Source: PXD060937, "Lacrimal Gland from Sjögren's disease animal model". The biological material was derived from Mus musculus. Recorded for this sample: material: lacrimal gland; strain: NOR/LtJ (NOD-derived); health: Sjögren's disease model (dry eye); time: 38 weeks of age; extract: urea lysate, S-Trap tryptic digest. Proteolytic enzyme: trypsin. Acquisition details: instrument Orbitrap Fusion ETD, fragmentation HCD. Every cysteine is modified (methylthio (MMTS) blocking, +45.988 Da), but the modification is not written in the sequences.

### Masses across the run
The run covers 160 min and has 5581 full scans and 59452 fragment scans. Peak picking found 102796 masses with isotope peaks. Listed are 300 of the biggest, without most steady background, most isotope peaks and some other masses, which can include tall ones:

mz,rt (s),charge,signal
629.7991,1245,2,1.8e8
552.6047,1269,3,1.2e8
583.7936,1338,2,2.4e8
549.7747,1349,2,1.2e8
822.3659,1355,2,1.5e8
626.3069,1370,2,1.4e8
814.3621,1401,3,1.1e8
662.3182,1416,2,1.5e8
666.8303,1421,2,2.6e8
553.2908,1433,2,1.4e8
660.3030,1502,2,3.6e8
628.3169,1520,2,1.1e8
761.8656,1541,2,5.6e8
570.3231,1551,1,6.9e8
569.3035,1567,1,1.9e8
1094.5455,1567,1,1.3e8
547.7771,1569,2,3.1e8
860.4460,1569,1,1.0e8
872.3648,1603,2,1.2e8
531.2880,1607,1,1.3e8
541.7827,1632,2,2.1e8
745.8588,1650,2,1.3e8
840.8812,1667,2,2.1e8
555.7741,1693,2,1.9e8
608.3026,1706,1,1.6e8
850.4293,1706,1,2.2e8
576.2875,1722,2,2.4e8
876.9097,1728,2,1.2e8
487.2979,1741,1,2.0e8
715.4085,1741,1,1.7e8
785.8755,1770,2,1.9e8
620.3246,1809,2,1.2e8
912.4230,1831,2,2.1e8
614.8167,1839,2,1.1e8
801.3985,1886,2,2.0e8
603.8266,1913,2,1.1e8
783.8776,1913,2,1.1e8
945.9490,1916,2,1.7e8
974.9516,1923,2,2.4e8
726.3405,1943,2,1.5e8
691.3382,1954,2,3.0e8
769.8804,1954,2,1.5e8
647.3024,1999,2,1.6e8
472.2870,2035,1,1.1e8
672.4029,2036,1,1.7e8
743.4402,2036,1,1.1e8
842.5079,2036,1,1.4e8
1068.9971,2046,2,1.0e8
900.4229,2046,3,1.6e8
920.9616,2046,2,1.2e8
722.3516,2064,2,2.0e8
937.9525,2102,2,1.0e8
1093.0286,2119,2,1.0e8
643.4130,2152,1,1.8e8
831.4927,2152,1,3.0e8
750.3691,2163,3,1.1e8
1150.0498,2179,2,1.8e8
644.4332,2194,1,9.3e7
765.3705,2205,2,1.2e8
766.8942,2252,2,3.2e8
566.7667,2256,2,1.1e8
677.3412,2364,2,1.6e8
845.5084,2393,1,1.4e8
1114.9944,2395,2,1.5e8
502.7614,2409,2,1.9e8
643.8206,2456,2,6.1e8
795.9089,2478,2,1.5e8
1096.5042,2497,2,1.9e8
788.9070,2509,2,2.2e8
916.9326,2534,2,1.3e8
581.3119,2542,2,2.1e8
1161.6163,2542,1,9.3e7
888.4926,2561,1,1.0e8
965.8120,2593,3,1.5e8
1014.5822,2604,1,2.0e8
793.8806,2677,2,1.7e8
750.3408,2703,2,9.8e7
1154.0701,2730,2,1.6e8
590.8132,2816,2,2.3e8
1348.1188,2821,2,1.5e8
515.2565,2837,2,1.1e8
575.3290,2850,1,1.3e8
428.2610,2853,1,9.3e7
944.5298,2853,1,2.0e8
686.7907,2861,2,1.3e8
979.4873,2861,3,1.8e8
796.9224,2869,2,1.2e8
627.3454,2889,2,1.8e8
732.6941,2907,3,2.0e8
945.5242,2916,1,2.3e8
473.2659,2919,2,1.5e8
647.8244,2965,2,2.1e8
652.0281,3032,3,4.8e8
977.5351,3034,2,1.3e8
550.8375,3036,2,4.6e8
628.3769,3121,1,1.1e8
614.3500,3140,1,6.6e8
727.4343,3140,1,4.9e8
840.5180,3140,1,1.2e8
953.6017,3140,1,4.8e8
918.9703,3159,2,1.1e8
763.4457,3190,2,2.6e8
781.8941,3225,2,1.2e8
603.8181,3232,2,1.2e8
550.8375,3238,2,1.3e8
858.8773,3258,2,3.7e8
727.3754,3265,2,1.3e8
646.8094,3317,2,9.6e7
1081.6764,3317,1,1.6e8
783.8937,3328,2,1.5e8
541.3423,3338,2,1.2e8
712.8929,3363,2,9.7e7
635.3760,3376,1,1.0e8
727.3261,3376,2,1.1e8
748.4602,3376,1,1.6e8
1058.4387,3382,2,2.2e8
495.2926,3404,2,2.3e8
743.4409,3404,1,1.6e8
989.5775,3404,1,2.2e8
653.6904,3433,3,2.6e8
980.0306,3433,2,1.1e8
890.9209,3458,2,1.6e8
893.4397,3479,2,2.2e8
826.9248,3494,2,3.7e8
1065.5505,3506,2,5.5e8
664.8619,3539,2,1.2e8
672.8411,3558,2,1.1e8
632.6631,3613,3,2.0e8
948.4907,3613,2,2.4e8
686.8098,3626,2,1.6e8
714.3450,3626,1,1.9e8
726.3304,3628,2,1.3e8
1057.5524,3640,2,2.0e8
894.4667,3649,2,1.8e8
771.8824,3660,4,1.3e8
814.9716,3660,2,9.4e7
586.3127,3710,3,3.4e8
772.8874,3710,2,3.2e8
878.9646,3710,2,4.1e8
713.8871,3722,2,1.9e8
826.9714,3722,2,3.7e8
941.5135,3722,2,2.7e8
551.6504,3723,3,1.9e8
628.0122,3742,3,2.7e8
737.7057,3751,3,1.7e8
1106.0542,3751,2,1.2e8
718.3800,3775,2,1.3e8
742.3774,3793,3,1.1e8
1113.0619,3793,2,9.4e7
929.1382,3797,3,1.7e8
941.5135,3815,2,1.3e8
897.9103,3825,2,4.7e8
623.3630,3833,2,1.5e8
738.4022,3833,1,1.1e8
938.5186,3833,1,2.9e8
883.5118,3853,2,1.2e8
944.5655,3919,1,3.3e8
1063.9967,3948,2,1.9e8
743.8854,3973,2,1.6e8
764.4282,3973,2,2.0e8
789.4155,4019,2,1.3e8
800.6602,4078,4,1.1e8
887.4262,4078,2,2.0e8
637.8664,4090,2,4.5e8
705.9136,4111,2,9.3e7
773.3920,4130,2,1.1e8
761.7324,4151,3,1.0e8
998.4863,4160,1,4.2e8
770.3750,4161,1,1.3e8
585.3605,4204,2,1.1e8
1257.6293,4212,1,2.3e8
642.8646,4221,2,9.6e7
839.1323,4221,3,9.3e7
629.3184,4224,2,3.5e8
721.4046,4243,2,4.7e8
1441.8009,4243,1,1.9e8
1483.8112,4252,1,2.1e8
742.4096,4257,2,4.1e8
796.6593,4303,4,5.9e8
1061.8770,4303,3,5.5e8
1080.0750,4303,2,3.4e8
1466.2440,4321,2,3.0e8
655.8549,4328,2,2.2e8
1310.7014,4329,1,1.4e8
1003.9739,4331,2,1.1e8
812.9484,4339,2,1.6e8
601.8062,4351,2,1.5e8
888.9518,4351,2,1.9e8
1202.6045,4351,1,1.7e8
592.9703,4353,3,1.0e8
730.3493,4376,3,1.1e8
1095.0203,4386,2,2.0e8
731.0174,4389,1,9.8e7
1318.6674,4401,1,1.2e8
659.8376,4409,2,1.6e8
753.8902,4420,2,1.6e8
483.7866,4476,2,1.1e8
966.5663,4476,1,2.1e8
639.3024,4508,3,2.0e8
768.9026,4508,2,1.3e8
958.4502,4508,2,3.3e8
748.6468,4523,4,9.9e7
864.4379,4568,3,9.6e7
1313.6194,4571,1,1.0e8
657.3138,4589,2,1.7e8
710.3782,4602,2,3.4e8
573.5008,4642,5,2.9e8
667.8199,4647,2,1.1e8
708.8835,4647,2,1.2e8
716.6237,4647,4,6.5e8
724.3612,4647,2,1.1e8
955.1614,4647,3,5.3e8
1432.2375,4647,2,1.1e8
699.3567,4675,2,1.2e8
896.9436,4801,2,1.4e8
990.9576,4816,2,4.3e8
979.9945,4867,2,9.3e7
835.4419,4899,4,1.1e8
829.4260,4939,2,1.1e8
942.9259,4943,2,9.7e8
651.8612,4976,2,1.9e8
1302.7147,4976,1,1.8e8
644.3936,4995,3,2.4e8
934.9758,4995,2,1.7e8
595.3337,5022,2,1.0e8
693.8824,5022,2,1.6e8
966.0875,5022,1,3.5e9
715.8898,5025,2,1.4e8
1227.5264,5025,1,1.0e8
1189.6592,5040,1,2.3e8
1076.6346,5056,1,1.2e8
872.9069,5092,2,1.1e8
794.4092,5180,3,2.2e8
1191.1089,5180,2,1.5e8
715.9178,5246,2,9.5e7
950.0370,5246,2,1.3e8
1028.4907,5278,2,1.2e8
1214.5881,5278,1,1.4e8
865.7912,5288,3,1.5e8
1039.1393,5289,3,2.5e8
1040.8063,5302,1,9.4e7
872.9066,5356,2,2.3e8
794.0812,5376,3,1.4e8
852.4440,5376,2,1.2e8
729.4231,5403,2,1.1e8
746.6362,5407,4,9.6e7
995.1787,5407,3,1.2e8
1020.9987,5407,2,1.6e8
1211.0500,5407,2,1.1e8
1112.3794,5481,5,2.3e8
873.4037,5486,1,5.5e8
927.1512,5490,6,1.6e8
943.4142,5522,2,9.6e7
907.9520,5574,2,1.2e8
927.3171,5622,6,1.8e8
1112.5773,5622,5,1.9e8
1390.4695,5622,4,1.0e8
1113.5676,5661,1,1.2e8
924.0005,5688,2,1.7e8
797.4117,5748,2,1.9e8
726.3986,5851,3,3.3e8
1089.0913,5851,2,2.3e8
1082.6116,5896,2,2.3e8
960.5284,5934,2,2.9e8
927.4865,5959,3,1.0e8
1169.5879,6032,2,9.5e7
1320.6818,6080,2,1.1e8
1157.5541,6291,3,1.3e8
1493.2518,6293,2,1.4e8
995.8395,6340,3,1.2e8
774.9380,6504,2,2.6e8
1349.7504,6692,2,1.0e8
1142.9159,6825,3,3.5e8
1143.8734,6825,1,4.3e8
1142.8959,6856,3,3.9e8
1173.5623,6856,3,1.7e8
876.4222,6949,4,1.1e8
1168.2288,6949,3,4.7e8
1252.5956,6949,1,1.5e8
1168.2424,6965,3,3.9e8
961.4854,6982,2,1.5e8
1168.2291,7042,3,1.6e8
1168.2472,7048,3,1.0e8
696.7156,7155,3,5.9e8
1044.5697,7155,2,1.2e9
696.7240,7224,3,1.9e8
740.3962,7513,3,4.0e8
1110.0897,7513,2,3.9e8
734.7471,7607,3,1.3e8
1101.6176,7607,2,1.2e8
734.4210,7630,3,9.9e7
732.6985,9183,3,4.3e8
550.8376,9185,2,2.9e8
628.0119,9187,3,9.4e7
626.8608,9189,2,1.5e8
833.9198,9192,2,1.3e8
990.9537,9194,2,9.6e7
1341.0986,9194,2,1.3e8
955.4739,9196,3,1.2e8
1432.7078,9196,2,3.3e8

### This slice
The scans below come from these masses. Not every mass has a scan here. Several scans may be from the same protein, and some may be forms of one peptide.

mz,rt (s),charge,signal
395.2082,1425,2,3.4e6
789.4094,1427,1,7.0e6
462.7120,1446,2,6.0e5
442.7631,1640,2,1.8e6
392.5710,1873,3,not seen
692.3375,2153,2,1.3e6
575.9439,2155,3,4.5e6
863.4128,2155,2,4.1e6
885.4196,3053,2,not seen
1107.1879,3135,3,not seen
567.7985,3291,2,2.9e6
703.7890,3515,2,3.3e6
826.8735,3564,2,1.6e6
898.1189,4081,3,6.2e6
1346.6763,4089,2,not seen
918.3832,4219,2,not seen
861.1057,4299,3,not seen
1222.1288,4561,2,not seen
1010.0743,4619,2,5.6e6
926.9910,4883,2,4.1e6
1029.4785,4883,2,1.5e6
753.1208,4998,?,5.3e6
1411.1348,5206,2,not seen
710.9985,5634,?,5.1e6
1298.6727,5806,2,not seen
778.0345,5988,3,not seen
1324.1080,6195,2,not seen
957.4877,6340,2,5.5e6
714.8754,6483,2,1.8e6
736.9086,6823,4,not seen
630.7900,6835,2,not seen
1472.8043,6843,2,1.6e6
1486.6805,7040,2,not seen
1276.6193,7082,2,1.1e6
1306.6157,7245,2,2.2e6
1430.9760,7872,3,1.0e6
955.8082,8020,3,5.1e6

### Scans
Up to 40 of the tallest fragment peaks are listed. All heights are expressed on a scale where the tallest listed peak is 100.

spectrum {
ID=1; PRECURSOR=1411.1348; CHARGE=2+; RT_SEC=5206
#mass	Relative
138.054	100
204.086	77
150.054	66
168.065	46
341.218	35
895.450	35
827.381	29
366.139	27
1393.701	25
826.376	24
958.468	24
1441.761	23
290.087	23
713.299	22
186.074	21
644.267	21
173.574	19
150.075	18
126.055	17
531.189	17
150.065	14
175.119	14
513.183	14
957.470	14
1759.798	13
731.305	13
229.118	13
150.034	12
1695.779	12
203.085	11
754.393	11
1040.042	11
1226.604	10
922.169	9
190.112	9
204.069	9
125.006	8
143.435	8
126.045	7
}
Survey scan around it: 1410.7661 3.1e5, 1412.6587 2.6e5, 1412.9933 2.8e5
Best match: no peptide assigned

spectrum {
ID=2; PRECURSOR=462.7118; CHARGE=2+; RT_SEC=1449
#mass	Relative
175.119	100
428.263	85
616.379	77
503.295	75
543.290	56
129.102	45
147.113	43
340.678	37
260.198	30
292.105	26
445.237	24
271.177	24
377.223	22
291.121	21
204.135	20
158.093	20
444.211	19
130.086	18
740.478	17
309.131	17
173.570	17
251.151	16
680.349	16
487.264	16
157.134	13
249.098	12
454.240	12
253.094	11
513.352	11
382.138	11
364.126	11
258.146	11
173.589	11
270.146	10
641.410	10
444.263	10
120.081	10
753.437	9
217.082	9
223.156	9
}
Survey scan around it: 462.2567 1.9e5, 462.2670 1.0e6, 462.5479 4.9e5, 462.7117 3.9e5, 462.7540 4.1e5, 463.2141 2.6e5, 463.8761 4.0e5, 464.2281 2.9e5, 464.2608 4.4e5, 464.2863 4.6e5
Best match: DEHDGPVR (0.98)
Protein: Coatomer subunit alpha (Copa, Q8CIE6)
Peak annotations: {"175.119": "y1 +R", "428.263": "y4 +GPV", "543.290": "y5 +D", "680.349": "y6 +H", "340.678": "y6++", "382.138": "b3 +DEH", "158.093": "y1-NH3", "364.126": "b3-H2O", "217.082": "a2"}

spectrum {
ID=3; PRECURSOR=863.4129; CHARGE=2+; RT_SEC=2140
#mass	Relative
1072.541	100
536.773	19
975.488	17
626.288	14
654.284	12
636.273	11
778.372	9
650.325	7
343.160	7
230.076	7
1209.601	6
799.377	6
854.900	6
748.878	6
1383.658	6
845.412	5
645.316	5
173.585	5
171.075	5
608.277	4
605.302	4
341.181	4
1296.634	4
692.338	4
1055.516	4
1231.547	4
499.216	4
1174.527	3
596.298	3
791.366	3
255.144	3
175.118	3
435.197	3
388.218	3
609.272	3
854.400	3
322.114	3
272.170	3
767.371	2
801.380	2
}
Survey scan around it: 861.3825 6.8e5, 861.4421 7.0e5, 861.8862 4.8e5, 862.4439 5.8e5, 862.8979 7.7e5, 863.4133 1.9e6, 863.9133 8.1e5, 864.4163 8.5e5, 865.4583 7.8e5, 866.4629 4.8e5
Best match: NDISSHPPVEGSYAPR (0.99)
Protein: Staphylococcal nuclease domain-containing protein 1 (Snd1, Q78PY7)
Peak annotations: {"175.118": "y1 +R", "272.170": "y2 +P", "650.325": "y6", "975.488": "y9 +PVE", "1072.541": "y10 +P", "536.773": "y10++", "1209.601": "y11 +H", "605.302": "y11++", "1296.634": "y12 +S", "1383.658": "y13 +S", "692.338": "y13++", "748.878": "y14++ +I", "230.076": "b2 +ND", "343.160": "b3 +I", "654.284": "b6 +SSH", "255.144": "y2-NH3", "1055.516": "y10-NH3", "596.298": "y11-H2O++", "499.216": "b5-H2O", "636.273": "b6-H2O", "626.288": "a6", "854.400": "precursor-H2O++", "854.900": "precursor-NH3++"}

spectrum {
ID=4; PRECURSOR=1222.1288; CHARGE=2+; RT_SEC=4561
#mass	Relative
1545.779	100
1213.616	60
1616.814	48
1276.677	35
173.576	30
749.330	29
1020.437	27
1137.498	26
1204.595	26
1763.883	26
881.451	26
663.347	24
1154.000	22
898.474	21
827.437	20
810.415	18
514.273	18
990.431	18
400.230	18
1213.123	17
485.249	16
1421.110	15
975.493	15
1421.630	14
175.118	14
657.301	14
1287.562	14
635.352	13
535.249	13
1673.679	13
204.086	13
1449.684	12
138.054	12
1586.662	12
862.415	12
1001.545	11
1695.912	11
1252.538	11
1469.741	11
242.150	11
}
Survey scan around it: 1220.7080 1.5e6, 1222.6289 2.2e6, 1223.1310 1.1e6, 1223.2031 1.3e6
Best match: QLISTHFAPGDFQGFALVNPQR (0.90)
Protein: Basement membrane-specific heparan sulfate proteoglycan core protein (Hspg2, E9PZ16)
Peak annotations: {"175.118": "y1 +R", "400.230": "y3 +PQ", "514.273": "y4 +N", "1001.545": "y9", "1276.677": "y11 +FQ", "1545.779": "y14 +PGD", "1616.814": "y15 +A", "1763.883": "y16 +F", "242.150": "b2 +QL", "827.437": "b7", "898.474": "b8 +A", "663.347": "b6-NH3", "810.415": "b7-NH3", "881.451": "b8-NH3", "1213.123": "precursor-H2O++", "1213.616": "precursor-NH3++"}

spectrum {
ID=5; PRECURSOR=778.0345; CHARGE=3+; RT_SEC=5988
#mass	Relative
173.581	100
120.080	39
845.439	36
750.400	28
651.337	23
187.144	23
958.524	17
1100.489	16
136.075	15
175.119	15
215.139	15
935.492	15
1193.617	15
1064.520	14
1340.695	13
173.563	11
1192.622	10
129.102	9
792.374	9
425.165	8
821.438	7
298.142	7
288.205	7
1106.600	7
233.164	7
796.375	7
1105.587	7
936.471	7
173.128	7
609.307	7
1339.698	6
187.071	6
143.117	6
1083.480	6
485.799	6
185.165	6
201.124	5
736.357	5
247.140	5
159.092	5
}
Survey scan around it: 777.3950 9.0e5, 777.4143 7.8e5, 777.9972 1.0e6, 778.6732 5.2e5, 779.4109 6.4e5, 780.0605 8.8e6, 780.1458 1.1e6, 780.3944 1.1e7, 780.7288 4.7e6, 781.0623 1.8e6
Best match: FPVFNMSYNPAENAVLLCTR (0.90)
Protein: Coatomer subunit alpha (Copa, Q8CIE6)
Peak annotations: {"175.119": "y1 +R", "425.165": "y3 +CT", "651.337": "y5 +LL", "750.400": "y6 +V", "821.438": "y7 +A", "935.492": "y8 +N", "1064.520": "y9 +E", "736.357": "b6", "1100.489": "b9 +SYN", "1083.480": "b9-NH3", "298.142": "internal-PAE", "120.080": "Imm-F", "136.075": "Imm-Y"}

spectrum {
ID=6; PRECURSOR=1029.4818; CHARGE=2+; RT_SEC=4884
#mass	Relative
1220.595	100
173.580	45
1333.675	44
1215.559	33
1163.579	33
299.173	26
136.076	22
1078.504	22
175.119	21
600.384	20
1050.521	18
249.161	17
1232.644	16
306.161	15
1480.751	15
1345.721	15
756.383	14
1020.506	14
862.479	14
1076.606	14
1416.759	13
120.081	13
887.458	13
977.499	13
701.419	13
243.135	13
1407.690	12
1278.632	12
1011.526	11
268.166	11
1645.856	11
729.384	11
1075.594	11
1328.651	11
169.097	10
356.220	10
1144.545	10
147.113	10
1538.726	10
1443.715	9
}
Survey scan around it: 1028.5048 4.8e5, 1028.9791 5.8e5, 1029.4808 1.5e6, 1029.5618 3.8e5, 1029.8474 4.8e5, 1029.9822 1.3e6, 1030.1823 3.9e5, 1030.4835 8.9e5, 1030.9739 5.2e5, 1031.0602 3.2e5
Best match: YLDQMEDLYEDFHIVK (0.90)
Protein: ATPase GET3 (Get3, O54984)
Peak annotations: {"147.113": "y1 +K", "887.458": "y7", "1050.521": "y8 +Y", "1278.632": "y10 +DL", "1407.690": "y11 +E", "1538.726": "y12 +M", "249.161": "a2", "120.081": "Imm-F", "136.076": "Imm-Y"}

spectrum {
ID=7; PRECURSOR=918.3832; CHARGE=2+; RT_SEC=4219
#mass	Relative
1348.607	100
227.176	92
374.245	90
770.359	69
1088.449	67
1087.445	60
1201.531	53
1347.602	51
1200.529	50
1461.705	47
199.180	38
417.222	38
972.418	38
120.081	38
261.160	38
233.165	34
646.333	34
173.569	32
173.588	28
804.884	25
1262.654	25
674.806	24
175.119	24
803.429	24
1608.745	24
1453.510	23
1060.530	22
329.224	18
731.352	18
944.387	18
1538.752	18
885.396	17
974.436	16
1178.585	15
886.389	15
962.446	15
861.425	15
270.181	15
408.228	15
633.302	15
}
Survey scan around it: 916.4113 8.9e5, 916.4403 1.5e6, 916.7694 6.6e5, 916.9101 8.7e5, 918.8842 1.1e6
Best match: not identified
Several fragments fit a peptide of similar m/z: ILFIFIDSDHTDNQR/2 at m/z 917.46, with y1 175.119, b2 227.176, b3 374.245, y3 417.222, y6 770.359, y8 972.418, y9 1087.445, y10 1200.529

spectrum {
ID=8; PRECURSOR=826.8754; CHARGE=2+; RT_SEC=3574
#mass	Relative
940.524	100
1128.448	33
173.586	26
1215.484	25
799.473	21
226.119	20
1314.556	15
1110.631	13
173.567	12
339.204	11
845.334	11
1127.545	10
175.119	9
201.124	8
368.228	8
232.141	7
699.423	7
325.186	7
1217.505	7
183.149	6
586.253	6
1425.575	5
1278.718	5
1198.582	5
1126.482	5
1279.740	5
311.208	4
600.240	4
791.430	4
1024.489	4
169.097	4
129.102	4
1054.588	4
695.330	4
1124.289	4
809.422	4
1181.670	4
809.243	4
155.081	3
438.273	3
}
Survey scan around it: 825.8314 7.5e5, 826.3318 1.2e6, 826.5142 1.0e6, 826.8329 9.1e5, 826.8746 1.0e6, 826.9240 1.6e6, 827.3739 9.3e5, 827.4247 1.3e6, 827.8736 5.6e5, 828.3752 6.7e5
Best match: LPQVSPADSGDYVCR (0.90)
Protein: Basement membrane-specific heparan sulfate proteoglycan core protein (Hspg2, E9PZ16)
Peak annotations: {"175.119": "y1 +R", "586.253": "y4 +YVC", "845.334": "y7 +SGD", "1128.448": "y10 +PAD", "1215.484": "y11 +S", "1314.556": "y12 +V", "339.204": "b3 +LPQ", "438.273": "b4 +V", "1425.575": "y13-NH3", "183.149": "a2", "311.208": "a3"}

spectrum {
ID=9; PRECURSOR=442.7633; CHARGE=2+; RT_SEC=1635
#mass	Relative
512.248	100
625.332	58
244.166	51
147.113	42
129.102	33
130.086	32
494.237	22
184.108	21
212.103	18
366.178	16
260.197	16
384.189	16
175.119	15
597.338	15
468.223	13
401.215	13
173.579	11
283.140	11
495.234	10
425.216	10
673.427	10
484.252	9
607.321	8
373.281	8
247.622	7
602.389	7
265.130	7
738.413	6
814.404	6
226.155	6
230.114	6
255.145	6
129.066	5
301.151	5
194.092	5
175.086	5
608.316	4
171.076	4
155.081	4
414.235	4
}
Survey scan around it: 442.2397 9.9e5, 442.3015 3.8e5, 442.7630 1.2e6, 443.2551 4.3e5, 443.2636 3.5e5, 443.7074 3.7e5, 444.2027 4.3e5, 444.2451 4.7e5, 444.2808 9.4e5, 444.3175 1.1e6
Best match: RPEEIIK (0.80)
Protein: MAGUK p55 subfamily member 7 (Mpp7, Q8BVD5), if the peptide is right
Peak annotations: {"147.113": "y1 +K", "260.197": "y2 +I", "373.281": "y3 +I", "512.248": "b4", "625.332": "b5 +I", "738.413": "b6 +I", "129.102": "y1-H2O", "130.086": "y1-NH3", "366.178": "b3-NH3", "494.237": "b4-H2O", "247.622": "b4-H2O++", "607.321": "b5-H2O", "484.252": "a4", "597.338": "a5"}

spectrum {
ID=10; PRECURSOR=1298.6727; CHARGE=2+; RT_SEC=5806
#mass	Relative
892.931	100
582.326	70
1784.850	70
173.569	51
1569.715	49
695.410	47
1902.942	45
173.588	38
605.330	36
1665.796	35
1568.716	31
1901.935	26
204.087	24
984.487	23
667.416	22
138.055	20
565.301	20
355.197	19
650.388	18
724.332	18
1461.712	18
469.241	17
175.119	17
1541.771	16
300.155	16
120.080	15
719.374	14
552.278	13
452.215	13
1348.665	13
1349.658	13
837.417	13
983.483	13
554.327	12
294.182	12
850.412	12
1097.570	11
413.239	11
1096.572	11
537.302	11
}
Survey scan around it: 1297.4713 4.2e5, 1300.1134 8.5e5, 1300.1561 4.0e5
Best match: IPGSINIPLDEVGEALQMNPVDFK (0.85)
Protein: Thiosulfate sulfurtransferase/rhodanese-like domain-containing protein 3 (Tstd3, Q9D0B5)
Peak annotations: {"294.182": "y2 +FK", "605.330": "y5 +PVD", "719.374": "y6 +N", "850.412": "y7 +M", "1348.665": "y12", "1901.935": "y17", "355.197": "b4", "582.326": "b6 +IN", "695.410": "b7 +I", "565.301": "b6-NH3", "554.327": "a6", "667.416": "a7", "469.241": "internal-PGSIN", "120.080": "Imm-F", "1349.658": "y12 13C", "1902.942": "y17 13C"}
Likely co-fragmented peptide: LFEYGGFPPESNYLFLGDYVDR/2 at m/z 1299.61, with y1 175.119, y4 552.278, y6 724.332, y7 837.417, y8 984.487, y9 1097.570, y12 1461.712, y15 1784.850

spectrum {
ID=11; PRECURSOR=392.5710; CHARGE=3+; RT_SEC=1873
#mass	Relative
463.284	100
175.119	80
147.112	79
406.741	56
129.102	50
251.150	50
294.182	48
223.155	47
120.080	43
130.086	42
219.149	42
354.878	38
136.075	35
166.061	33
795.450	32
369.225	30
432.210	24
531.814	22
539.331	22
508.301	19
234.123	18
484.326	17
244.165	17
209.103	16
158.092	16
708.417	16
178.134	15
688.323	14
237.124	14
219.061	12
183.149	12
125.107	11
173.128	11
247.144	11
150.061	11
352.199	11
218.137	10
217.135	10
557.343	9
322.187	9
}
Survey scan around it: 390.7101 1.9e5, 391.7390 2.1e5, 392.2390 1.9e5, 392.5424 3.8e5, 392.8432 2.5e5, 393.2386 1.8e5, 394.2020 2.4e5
Best match: IHLSSIRPPR (0.99)
Protein: Staphylococcal nuclease domain-containing protein 1 (Snd1, Q78PY7)
Peak annotations: {"175.119": "y1 +R", "369.225": "y3 +PP", "406.741": "y7++", "463.284": "y8++ +L", "531.814": "y9++ +H", "354.878": "y9+++", "251.150": "b2 +IH", "158.092": "y1-NH3", "352.199": "y3-NH3", "508.301": "y4-NH3", "708.417": "y6-NH3", "795.450": "y7-NH3", "217.135": "b4-H2O++", "223.155": "a2"}

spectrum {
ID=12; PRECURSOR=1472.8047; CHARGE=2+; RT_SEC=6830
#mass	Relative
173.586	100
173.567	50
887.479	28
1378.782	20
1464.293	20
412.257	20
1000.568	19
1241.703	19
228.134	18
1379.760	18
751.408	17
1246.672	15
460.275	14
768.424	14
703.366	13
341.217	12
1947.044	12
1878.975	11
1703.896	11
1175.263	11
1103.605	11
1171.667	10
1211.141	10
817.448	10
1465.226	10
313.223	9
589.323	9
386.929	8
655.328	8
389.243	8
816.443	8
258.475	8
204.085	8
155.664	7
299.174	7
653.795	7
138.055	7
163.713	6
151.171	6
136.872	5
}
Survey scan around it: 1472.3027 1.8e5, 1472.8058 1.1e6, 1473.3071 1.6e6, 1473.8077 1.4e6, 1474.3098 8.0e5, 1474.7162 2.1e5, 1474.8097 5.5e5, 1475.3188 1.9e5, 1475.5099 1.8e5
Best match: IGGILANELSVDEAALHAAVIAINEAIEK (0.90)
Protein: Ras GTPase-activating-like protein IQGAP2 (Iqgap2, Q3UQ44)
Peak annotations: {"389.243": "y3 +IEK", "460.275": "y4 +A", "589.323": "y5 +E", "703.366": "y6 +N", "816.443": "y7 +I", "887.479": "y8 +A", "1000.568": "y9 +I", "1241.703": "y12 +AAV", "1378.782": "y13 +H", "228.134": "b3 +IGG", "341.217": "b4 +I", "768.424": "b8", "1703.896": "b17", "751.408": "b8-NH3", "313.223": "a4", "1464.293": "precursor-NH3++", "412.257": "internal-ILAN"}

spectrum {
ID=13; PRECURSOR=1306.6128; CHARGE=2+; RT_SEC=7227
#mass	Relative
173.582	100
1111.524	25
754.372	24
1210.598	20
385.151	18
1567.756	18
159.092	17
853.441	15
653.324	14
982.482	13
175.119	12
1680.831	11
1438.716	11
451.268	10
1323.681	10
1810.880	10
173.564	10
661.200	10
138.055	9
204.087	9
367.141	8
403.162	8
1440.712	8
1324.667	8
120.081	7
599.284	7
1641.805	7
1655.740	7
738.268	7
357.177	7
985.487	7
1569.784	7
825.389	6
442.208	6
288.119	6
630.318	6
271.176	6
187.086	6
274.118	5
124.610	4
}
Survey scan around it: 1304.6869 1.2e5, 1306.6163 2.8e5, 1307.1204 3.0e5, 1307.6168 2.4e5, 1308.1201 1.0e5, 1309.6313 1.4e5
Best match: ESWLTGEEIEDIVEEVTSDYIR (0.99)
Protein: Ras GTPase-activating-like protein IQGAP2 (Iqgap2, Q3UQ44)
Peak annotations: {"175.119": "y1 +R", "451.268": "y3 +YI", "653.324": "y5 +SD", "754.372": "y6 +T", "853.441": "y7 +V", "982.482": "y8 +E", "1111.524": "y9 +E", "1210.598": "y10 +V", "1323.681": "y11 +I", "1438.716": "y12 +D", "1567.756": "y13 +E", "1680.831": "y14 +I", "403.162": "b3 +ESW", "271.176": "y2-NH3", "385.151": "b3-H2O", "599.284": "b5-H2O", "274.118": "internal-SW", "288.119": "internal-TGE", "159.092": "Imm-W"}

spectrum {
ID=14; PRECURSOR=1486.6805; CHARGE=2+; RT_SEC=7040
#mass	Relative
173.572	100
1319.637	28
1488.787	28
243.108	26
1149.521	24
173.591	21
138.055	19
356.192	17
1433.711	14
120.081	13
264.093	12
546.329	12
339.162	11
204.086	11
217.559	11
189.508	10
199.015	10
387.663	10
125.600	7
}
Best match: NQISPFISQMCNMLGLGDMNADQLASK (0.60)
Protein: ATPase GET3 (Get3, O54984), if the peptide is right
Peak annotations: {"546.329": "y5", "1149.521": "y11", "1319.637": "y13 +GL", "243.108": "b2 +NQ", "356.192": "b3 +I", "339.162": "b3-NH3", "120.081": "Imm-F"}

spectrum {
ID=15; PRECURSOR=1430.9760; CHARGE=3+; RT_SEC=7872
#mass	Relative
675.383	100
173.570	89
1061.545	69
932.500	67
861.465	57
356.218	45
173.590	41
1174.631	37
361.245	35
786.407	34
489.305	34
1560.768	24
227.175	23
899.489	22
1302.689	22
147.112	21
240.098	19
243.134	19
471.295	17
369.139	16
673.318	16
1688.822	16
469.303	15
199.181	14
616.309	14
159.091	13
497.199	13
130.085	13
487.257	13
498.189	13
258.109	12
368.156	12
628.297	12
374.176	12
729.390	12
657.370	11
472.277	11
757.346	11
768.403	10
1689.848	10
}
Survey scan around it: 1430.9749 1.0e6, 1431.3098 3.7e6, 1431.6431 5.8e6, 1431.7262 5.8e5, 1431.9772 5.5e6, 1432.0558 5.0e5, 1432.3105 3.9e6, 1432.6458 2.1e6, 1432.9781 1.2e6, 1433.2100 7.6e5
Best match: LLEIMEGLCDSSDFECNQLLEQQEEQLEAWWQTLK (0.99)
Protein: Protein disulfide isomerase Creld2 (Creld2, Q9CYA0)
Peak annotations: {"147.112": "y1 +K", "361.245": "y3 +TL", "489.305": "y4 +Q", "675.383": "y5 +W", "861.465": "y6 +W", "932.500": "y7 +A", "1061.545": "y8 +E", "1174.631": "y9 +L", "1302.689": "y10 +Q", "1560.768": "y12 +EE", "1688.822": "y13 +Q", "227.175": "b2 +LL", "356.218": "b3 +E", "469.303": "b4 +I", "729.390": "b6 +ME", "786.407": "b7 +G", "899.489": "b8 +L", "130.085": "y1-NH3", "471.295": "y4-H2O", "472.277": "y4-NH3", "657.370": "y5-H2O", "768.403": "b7-H2O", "199.181": "a2", "240.098": "internal-EQ-H2O", "243.134": "internal-LE", "258.109": "internal-EQ", "374.176": "internal-EIM", "487.257": "internal-LEIM", "159.091": "Imm-W"}

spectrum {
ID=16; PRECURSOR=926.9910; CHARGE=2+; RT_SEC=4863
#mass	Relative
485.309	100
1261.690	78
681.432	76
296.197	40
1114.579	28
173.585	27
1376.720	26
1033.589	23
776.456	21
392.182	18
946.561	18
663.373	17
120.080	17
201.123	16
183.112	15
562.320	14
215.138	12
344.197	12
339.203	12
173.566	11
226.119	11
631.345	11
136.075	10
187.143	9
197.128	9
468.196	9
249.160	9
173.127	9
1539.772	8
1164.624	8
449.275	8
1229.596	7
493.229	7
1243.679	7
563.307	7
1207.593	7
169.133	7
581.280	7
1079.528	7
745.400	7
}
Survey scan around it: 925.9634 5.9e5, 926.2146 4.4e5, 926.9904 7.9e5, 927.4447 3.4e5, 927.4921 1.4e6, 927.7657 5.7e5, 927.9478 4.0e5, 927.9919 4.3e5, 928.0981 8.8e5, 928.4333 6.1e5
Best match: VTLYDPMSGILTSVQTK (0.99)
Protein: E3 ubiquitin-protein ligase NEDD4 (Nedd4, P46935)
Peak annotations: {"562.320": "y5", "663.373": "y6 +T", "776.456": "y7 +L", "946.561": "y9 +GI", "1033.589": "y10 +S", "1164.624": "y11 +M", "1261.690": "y12 +P", "631.345": "y12++", "1376.720": "y13 +D", "1539.772": "y14 +Y", "201.123": "b2 +VT", "1243.679": "y12-H2O", "183.112": "b2-H2O", "296.197": "b3-H2O", "173.127": "a2", "187.143": "internal-TL-CO", "197.128": "internal-TL-H2O", "215.138": "internal-TL", "392.182": "internal-LYD", "493.229": "internal-TLYD", "136.075": "Imm-Y"}

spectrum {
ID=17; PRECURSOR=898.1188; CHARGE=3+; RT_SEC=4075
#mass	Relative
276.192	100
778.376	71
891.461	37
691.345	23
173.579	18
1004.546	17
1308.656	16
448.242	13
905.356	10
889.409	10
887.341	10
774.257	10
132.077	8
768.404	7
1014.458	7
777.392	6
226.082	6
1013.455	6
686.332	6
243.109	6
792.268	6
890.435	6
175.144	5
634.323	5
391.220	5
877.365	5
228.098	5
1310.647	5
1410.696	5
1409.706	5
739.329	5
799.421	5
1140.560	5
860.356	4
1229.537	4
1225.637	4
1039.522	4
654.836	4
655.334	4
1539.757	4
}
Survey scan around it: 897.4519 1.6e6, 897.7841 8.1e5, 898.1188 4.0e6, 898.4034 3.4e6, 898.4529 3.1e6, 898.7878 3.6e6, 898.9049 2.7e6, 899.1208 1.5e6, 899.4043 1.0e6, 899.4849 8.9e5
Best match: NQPGSTLTEILETPATGQQELEHAK (0.60)
Protein: Ras GTPase-activating-like protein IQGAP2 (Iqgap2, Q3UQ44), if the peptide is right
Peak annotations: {"1039.522": "y9", "1140.560": "y10 +T", "1308.656": "y12 +PA", "654.836": "y12++", "1409.706": "y13 +T", "1225.637": "y23++", "243.109": "b2 +NQ", "226.082": "b2-NH3", "655.334": "y12++ 13C"}

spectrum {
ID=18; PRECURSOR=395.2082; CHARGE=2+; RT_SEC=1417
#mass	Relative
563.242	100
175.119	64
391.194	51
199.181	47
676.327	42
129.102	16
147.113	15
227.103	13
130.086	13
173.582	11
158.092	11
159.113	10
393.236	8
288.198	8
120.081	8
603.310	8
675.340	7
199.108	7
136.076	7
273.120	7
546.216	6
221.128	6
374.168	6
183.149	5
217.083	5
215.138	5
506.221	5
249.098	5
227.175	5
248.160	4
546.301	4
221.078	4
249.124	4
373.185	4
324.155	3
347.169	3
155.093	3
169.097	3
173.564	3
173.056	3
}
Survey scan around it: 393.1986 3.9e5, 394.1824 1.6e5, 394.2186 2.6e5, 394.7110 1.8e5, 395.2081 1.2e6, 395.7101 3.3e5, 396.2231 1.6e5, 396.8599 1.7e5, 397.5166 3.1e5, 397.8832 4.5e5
Best match: LLGDTDR (0.99)
Protein: Protein LEG1 homolog (Leg1, Q8C6C9)
Peak annotations: {"175.119": "y1 +R", "391.194": "y3 +TD", "506.221": "y4 +D", "563.242": "y5 +G", "676.327": "y6 +L", "227.175": "b2 +LL", "158.092": "y1-NH3", "273.120": "y2-NH3", "373.185": "y3-H2O", "374.168": "y3-NH3", "546.216": "y5-NH3", "199.181": "a2", "173.056": "internal-GD", "217.083": "internal-DT"}

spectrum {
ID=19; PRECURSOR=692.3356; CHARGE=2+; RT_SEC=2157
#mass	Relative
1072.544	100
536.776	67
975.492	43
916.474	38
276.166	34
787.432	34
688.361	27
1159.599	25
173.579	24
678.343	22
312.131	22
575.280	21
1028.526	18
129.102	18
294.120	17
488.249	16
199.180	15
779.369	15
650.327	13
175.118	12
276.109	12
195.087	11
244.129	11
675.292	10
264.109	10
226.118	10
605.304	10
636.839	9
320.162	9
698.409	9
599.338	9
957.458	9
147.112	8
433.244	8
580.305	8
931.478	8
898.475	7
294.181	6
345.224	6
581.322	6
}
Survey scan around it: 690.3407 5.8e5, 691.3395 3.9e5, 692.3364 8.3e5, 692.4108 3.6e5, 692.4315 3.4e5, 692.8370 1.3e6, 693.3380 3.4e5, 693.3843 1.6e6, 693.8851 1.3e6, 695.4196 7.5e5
Against scan 3, this peptide measures about 342.15 Da lighter. The two peak together, so the shorter may have broken off the longer in the ion source. Recurring here: that scan's y1, y6, y9, y10 and y10++. Shifted by that mass: that scan's b6 to 312.131 (b3 here).
Best match: SSHPPVEGSYAPR (0.90)
Protein: Staphylococcal nuclease domain-containing protein 1 (Snd1, Q78PY7)
Peak annotations: {"175.118": "y1 +R", "650.327": "y6", "779.369": "y7 +E", "975.492": "y9 +PV", "488.249": "y9++", "1072.544": "y10 +P", "536.776": "y10++", "312.131": "b3 +SSH", "605.304": "b6 +PPV", "294.120": "b3-H2O", "294.181": "internal-PPV"}

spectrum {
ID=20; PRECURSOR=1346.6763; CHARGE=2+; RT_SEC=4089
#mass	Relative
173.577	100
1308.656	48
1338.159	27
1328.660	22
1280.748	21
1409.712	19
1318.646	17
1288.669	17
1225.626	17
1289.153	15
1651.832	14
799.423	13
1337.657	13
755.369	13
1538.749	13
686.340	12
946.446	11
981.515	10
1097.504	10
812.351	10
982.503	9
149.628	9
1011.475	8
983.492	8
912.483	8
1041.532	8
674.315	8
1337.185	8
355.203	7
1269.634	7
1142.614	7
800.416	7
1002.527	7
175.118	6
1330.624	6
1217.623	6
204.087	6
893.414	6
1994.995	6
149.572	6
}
Best match: NQPGSTLTEILETPATGQQELEHAK (0.90)
Protein: Ras GTPase-activating-like protein IQGAP2 (Iqgap2, Q3UQ44)
Peak annotations: {"355.203": "y3 +HAK", "982.503": "y8", "1308.656": "y12", "1409.712": "y13 +T", "1538.749": "y14 +E", "1651.832": "y15 +L", "1994.995": "y18 +TEI", "1225.626": "y23++", "1041.532": "b10", "1337.657": "precursor-H2O++", "1338.159": "precursor-NH3++"}

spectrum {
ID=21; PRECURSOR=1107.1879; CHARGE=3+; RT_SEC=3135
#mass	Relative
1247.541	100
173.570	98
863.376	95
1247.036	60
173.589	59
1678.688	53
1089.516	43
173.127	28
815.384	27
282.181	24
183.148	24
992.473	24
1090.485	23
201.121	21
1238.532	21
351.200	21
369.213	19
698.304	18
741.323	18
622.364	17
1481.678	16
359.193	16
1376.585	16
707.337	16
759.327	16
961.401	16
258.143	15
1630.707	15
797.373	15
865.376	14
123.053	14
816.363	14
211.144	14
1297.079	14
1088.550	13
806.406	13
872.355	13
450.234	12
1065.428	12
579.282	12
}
Best match: TVGTPIASVPGSTNTGTVPGSEKDSDPMETEEK with an M+1 precursor (0.55)
Protein: 26S proteasome non-ATPase regulatory subunit 1 (Psmd1, Q3TXS7), if the peptide is right
Peak annotations: {"863.376": "y7", "1065.428": "y9 +SD", "1678.688": "y15", "1247.036": "y24++", "201.121": "b2 +TV", "258.143": "b3 +G", "359.193": "b4 +T", "1238.532": "y24-NH3++", "173.127": "a2", "282.181": "internal-PIA", "369.213": "internal-GTPI", "1247.541": "y24++ 13C"}

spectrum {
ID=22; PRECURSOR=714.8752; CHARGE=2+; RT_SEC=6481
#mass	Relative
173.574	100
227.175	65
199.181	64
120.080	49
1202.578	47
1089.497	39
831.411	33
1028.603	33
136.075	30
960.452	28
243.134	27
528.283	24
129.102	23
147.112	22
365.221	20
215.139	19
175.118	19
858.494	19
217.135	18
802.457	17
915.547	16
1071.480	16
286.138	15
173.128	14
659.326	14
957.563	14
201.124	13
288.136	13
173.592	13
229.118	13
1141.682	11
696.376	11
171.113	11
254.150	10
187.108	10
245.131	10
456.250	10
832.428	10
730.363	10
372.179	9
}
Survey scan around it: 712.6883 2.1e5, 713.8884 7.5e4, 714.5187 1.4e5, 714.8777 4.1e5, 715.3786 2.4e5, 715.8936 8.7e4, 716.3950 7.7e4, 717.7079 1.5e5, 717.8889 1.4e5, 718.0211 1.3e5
Best match: ILLEETAMYFAK (0.99)
Protein: Protein LEG1 homolog (Leg1, Q8C6C9)
Peak annotations: {"147.112": "y1 +K", "365.221": "y3 +FA", "528.283": "y4 +Y", "659.326": "y5 +M", "730.363": "y6 +A", "831.411": "y7 +T", "960.452": "y8 +E", "1089.497": "y9 +E", "1202.578": "y10 +L", "227.175": "b2 +IL", "129.102": "y1-H2O", "201.124": "y2-NH3", "1071.480": "y9-H2O", "199.181": "a2", "215.139": "internal-LE-CO", "243.134": "internal-LE", "372.179": "internal-LEE", "120.080": "Imm-F", "136.075": "Imm-Y"}

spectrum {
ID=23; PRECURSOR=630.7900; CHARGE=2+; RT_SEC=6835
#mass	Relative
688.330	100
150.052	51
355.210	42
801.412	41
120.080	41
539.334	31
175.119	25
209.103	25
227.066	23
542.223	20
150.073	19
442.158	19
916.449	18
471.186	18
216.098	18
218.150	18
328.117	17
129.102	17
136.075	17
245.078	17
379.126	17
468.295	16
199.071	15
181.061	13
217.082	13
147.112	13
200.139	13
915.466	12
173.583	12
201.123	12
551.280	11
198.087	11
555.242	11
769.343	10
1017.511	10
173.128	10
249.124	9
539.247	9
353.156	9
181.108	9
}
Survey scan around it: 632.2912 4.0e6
Best match: unknown

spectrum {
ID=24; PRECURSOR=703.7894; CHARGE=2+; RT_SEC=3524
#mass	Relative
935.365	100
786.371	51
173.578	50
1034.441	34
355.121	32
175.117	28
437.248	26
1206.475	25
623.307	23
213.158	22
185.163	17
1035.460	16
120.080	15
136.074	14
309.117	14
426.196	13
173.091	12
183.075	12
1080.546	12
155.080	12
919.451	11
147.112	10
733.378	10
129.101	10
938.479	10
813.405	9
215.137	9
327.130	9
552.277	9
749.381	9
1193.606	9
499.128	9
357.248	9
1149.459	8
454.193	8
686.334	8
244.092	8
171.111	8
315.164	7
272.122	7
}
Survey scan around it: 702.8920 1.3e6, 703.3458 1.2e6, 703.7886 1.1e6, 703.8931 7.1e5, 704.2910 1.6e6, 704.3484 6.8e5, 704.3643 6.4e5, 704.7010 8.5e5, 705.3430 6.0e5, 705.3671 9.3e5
Best match: EAGDVCYADVYR (0.99)
Protein: Serine/arginine-rich splicing factor 1 (Srsf1, Q6PDM2)
Peak annotations: {"175.117": "y1 +R", "437.248": "y3 +VY", "552.277": "y4 +D", "623.307": "y5 +A", "786.371": "y6 +Y", "935.365": "y7 +C", "1034.441": "y8 +V", "1149.459": "y9 +D", "1206.475": "y10 +G", "183.075": "b2-H2O", "355.121": "b4-H2O", "454.193": "b5-H2O", "173.091": "a2", "244.092": "internal-AGD", "272.122": "internal-GDV", "499.128": "internal-CYAD", "136.074": "Imm-Y"}

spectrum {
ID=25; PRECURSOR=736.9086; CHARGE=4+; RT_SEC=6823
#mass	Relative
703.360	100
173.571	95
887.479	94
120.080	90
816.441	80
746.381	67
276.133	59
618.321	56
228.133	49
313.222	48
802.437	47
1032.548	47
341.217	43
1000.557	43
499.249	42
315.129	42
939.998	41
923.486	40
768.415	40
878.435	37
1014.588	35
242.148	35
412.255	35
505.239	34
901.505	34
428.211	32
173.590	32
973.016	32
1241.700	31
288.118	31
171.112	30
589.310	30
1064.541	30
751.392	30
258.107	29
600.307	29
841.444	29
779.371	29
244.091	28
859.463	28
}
The same neutral mass as scan 12, at another charge and at about the same time. Recurring here: that scan's b4, b8, y5, y6, y7, y8, y9 and y12.
Best match: IGGILANELSVDEAALHAAVIAINEAIEK (0.90)
Protein: Ras GTPase-activating-like protein IQGAP2 (Iqgap2, Q3UQ44)
Peak annotations: {"589.310": "y5", "703.360": "y6 +N", "816.441": "y7 +I", "887.479": "y8 +A", "1000.557": "y9 +I", "1241.700": "y12 +AAV", "1032.548": "y20++", "171.112": "b2 +IG", "228.133": "b3 +G", "341.217": "b4 +I", "768.415": "b8", "923.486": "b19++", "973.016": "b20++ +V", "751.392": "b8-NH3", "313.222": "a4", "242.148": "internal-AAV", "315.129": "internal-ANE", "412.255": "internal-ILAN", "428.211": "internal-LANE"}

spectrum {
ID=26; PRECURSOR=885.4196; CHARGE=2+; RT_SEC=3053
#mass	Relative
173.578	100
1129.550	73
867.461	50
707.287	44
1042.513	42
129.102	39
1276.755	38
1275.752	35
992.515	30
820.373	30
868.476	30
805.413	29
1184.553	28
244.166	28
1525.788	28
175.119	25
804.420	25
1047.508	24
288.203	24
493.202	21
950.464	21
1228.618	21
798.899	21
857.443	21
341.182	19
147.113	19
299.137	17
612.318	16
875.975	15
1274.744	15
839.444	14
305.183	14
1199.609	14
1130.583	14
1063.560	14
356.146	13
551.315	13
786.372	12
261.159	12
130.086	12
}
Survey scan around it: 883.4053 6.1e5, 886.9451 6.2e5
Best match: SSPSNIHNILPECANK (0.90)
Protein: Ras GTPase-activating-like protein IQGAP2 (Iqgap2, Q3UQ44)
Peak annotations: {"147.113": "y1 +K", "261.159": "y2 +N", "707.287": "y6", "820.373": "y7 +L", "1047.508": "y9 +NI", "1184.553": "y10 +H", "950.464": "b9", "1063.560": "b10 +L", "129.102": "y1-H2O", "130.086": "y1-NH3"}

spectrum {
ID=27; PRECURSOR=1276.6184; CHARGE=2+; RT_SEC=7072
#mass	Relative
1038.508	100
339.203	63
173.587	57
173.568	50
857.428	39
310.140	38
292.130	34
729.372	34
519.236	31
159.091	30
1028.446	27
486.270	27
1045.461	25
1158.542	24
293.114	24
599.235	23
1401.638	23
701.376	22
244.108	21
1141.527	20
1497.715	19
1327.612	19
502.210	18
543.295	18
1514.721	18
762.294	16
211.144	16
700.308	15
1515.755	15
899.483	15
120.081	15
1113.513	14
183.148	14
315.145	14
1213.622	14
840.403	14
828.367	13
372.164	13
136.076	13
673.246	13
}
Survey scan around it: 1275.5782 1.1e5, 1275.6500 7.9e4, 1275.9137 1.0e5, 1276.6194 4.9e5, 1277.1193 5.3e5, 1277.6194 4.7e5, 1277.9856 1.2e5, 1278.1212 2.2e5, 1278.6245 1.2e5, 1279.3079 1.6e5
Best match: YGPENEQNLLWGLPLQFGWQY (0.90)
Protein: Protein LEG1 homolog (Leg1, Q8C6C9)
Peak annotations: {"310.140": "y2 +QY", "700.308": "y5 +FGW", "828.367": "y6 +Q", "1038.508": "y8 +PL", "1045.461": "b9", "1158.542": "b10 +L", "1401.638": "b12 +WG", "1514.721": "b13 +L", "292.130": "y2-H2O", "293.114": "y2-NH3", "673.246": "b6-NH3", "1028.446": "b9-NH3", "1141.527": "b10-NH3", "1327.612": "b11-NH3", "1497.715": "b13-NH3", "183.148": "internal-LP-CO", "211.144": "internal-LP", "244.108": "internal-WG", "315.145": "internal-WQ", "339.203": "internal-PLQ", "372.164": "internal-GWQ", "486.270": "internal-PLQF", "519.236": "internal-QFGW", "543.295": "internal-PLQFG", "729.372": "internal-PLQFGW", "120.081": "Imm-F", "136.076": "Imm-Y", "159.091": "Imm-W"}

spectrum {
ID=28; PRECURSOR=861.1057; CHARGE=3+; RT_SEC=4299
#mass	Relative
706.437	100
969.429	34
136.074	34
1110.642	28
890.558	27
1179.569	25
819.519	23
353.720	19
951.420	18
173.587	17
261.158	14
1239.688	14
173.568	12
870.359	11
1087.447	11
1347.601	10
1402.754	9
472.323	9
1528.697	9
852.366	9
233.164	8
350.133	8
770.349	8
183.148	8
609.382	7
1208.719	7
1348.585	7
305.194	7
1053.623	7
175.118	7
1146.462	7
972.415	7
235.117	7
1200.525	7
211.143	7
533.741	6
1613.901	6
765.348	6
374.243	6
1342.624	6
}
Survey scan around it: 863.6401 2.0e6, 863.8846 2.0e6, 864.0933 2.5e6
Best match: TLM[Oxidation]TFCPRTLSTGGSDLHSILIR (0.60)
Protein: WD repeat- and FYVE domain-containing protein 4 (Wdfy4, E9Q2M9), if the peptide is right
Peak annotations: {"175.118": "y1 +R", "1053.623": "y9", "1110.642": "y10 +G", "1528.697": "b14"}

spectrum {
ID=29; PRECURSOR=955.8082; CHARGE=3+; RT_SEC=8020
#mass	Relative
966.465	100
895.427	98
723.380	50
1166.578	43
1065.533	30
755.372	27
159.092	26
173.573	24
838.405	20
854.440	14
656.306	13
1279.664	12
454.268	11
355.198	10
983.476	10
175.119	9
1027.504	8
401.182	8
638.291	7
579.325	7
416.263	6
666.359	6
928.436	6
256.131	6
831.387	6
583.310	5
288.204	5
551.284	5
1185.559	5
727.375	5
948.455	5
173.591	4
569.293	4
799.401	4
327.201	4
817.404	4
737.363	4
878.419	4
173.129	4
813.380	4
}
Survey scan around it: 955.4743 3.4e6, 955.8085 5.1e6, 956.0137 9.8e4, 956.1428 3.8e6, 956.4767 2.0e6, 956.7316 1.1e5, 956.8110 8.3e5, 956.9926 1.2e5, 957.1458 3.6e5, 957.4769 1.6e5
Best match: HVPLSGGVSSASSTNTSMNFPINYLQR with an M+1 precursor (0.35)
Protein: Helicase ARIP4 (Rad54l2, Q99NG0), if the peptide is right
Peak annotations: {"175.119": "y1 +R", "416.263": "y3 +LQ", "579.325": "y4 +Y", "799.401": "y13++", "1166.578": "b13", "928.436": "y16-NH3++"}

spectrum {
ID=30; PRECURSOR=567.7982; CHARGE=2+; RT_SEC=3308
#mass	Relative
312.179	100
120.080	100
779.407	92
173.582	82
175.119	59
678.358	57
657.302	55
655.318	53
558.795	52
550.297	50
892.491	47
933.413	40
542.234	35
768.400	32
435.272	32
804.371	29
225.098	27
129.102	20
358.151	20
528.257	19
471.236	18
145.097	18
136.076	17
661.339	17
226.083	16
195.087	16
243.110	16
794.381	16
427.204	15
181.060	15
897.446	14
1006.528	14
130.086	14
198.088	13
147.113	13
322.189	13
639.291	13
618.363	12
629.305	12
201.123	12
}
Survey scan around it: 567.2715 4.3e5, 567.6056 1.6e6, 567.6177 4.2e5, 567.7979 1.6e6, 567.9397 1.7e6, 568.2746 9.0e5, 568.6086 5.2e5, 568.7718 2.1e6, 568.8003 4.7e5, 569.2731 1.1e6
Best match: QNLTQDLFR (0.99)
Protein: 3-hydroxyisobutyryl-CoA hydrolase, mitochondrial (Hibch, Q8QZS1)
Peak annotations: {"175.119": "y1 +R", "322.189": "y2 +F", "435.272": "y3 +L", "550.297": "y4 +D", "678.358": "y5 +Q", "779.407": "y6 +T", "892.491": "y7 +L", "1006.528": "y8 +N", "243.110": "b2 +QN", "661.339": "y5-NH3", "225.098": "b2-H2O", "226.083": "b2-NH3", "558.795": "precursor-H2O++", "120.080": "Imm-F"}

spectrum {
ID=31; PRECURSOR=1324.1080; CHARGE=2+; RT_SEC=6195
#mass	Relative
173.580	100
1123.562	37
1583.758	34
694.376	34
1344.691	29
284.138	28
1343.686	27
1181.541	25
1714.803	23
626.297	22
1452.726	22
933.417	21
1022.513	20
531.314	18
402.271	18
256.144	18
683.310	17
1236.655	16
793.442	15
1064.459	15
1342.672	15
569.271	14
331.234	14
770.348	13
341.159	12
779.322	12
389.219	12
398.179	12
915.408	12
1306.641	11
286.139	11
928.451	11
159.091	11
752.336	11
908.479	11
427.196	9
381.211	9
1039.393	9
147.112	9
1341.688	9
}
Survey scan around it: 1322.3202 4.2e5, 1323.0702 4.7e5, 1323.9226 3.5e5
Best match: VADPWGGSYMMESLTNDVYEAALK (0.99)
Protein: Methylmalonyl-CoA mutase, mitochondrial (Mmut, P16332)
Peak annotations: {"147.112": "y1 +K", "331.234": "y3 +AL", "402.271": "y4 +A", "531.314": "y5 +E", "694.376": "y6 +Y", "793.442": "y7 +V", "908.479": "y8 +D", "1022.513": "y9 +N", "1123.562": "y10 +T", "1236.655": "y11 +L", "1452.726": "y13 +ES", "1583.758": "y14 +M", "1714.803": "y15 +M", "1181.541": "y21++", "286.139": "b3 +VAD", "569.271": "b5 +PW", "626.297": "b6 +G", "683.310": "b7 +G", "770.348": "b8 +S", "933.417": "b9 +Y", "1064.459": "b10 +M", "1306.641": "y12-NH3", "752.336": "b8-H2O", "915.408": "b9-H2O", "256.144": "internal-PW-CO", "284.138": "internal-PW", "341.159": "internal-PWG", "398.179": "internal-PWGG", "159.091": "Imm-W"}

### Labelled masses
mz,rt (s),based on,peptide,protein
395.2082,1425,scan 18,LLGDTDR,Leg1
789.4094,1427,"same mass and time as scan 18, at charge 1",LLGDTDR,Leg1
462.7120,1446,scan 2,DEHDGPVR,Copa
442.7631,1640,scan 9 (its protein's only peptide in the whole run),RPEEIIK (uncertain),"Mpp7, if the peptide is right (rests on one peptide)"
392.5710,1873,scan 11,IHLSSIRPPR,Snd1
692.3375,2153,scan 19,SSHPPVEGSYAPR,Snd1
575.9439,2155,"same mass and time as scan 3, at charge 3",NDISSHPPVEGSYAPR,Snd1
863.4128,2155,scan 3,NDISSHPPVEGSYAPR,Snd1
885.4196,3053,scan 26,SSPSNIHNILPECANK,Iqgap2
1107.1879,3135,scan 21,TVGTPIASVPGSTNTGTVPGSEKDSDPMETEEK with an M+1 precursor (uncertain),"Psmd1, if the peptide is right"
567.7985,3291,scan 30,QNLTQDLFR,Hibch
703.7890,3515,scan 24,EAGDVCYADVYR,Srsf1
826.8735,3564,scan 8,LPQVSPADSGDYVCR,Hspg2
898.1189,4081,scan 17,NQPGSTLTEILETPATGQQELEHAK (uncertain),"Iqgap2, if the peptide is right"
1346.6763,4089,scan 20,NQPGSTLTEILETPATGQQELEHAK,Iqgap2
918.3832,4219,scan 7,no label,-
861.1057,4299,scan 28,TLM[Oxidation]TFCPRTLSTGGSDLHSILIR (uncertain),"Wdfy4, if the peptide is right"
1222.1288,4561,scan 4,QLISTHFAPGDFQGFALVNPQR,Hspg2
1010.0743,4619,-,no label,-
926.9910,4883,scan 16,VTLYDPMSGILTSVQTK,Nedd4
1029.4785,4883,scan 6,YLDQMEDLYEDFHIVK,Get3
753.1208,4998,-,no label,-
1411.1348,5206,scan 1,no label,-
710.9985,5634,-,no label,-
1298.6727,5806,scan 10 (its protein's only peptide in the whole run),IPGSINIPLDEVGEALQMNPVDFK,Tstd3 (rests on one peptide)
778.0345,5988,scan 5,FPVFNMSYNPAENAVLLCTR,Copa
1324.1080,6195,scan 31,VADPWGGSYMMESLTNDVYEAALK,Mmut
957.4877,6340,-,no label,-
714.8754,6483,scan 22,ILLEETAMYFAK,Leg1
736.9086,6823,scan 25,IGGILANELSVDEAALHAAVIAINEAIEK,Iqgap2
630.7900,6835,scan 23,no label,-
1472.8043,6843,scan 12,IGGILANELSVDEAALHAAVIAINEAIEK,Iqgap2
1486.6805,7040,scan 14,NQISPFISQMCNMLGLGDMNADQLASK (uncertain),"Get3, if the peptide is right"
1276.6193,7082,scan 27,YGPENEQNLLWGLPLQFGWQY,Leg1
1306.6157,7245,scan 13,ESWLTGEEIEDIVEEVTSDYIR,Iqgap2
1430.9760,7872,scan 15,LLEIMEGLCDSSDFECNQLLEQQEEQLEAWWQTLK,Creld2
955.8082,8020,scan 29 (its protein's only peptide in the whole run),HVPLSGGVSSASSTNTSMNFPINYLQR with an M+1 precursor (only a guess),"Rad54l2, if the peptide is right (rests on one peptide)"

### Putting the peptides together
- Scans 2 and 5: 2 peptides of Coatomer subunit alpha (Copa, Q8CIE6). These scans cover residues 48-55 and 363-382 of its 1224 residues.
- Scans 3, 11 and 19: 3 peptides of Staphylococcal nuclease domain-containing protein 1 (Snd1, Q78PY7). These scans cover residues 368-377 and 716-731 of its 910 residues.
- Scans 4 and 8: 2 peptides of Basement membrane-specific heparan sulfate proteoglycan core protein (Hspg2, E9PZ16). These scans cover residues 1342-1363 and 2103-2117 of its 4383 residues.
- Scans 12, 13, 20, 25 and 26: 4 peptides of Ras GTPase-activating-like protein IQGAP2 (Iqgap2, Q3UQ44). These scans cover residues 199-227, 563-578, 632-653 and 1313-1337 of its 1575 residues. Scan 17 may belong here too.
- Scans 18, 22 and 27: 3 peptides of Protein LEG1 homolog (Leg1, Q8C6C9). These scans cover residues 66-98 and 296-302 of its 337 residues.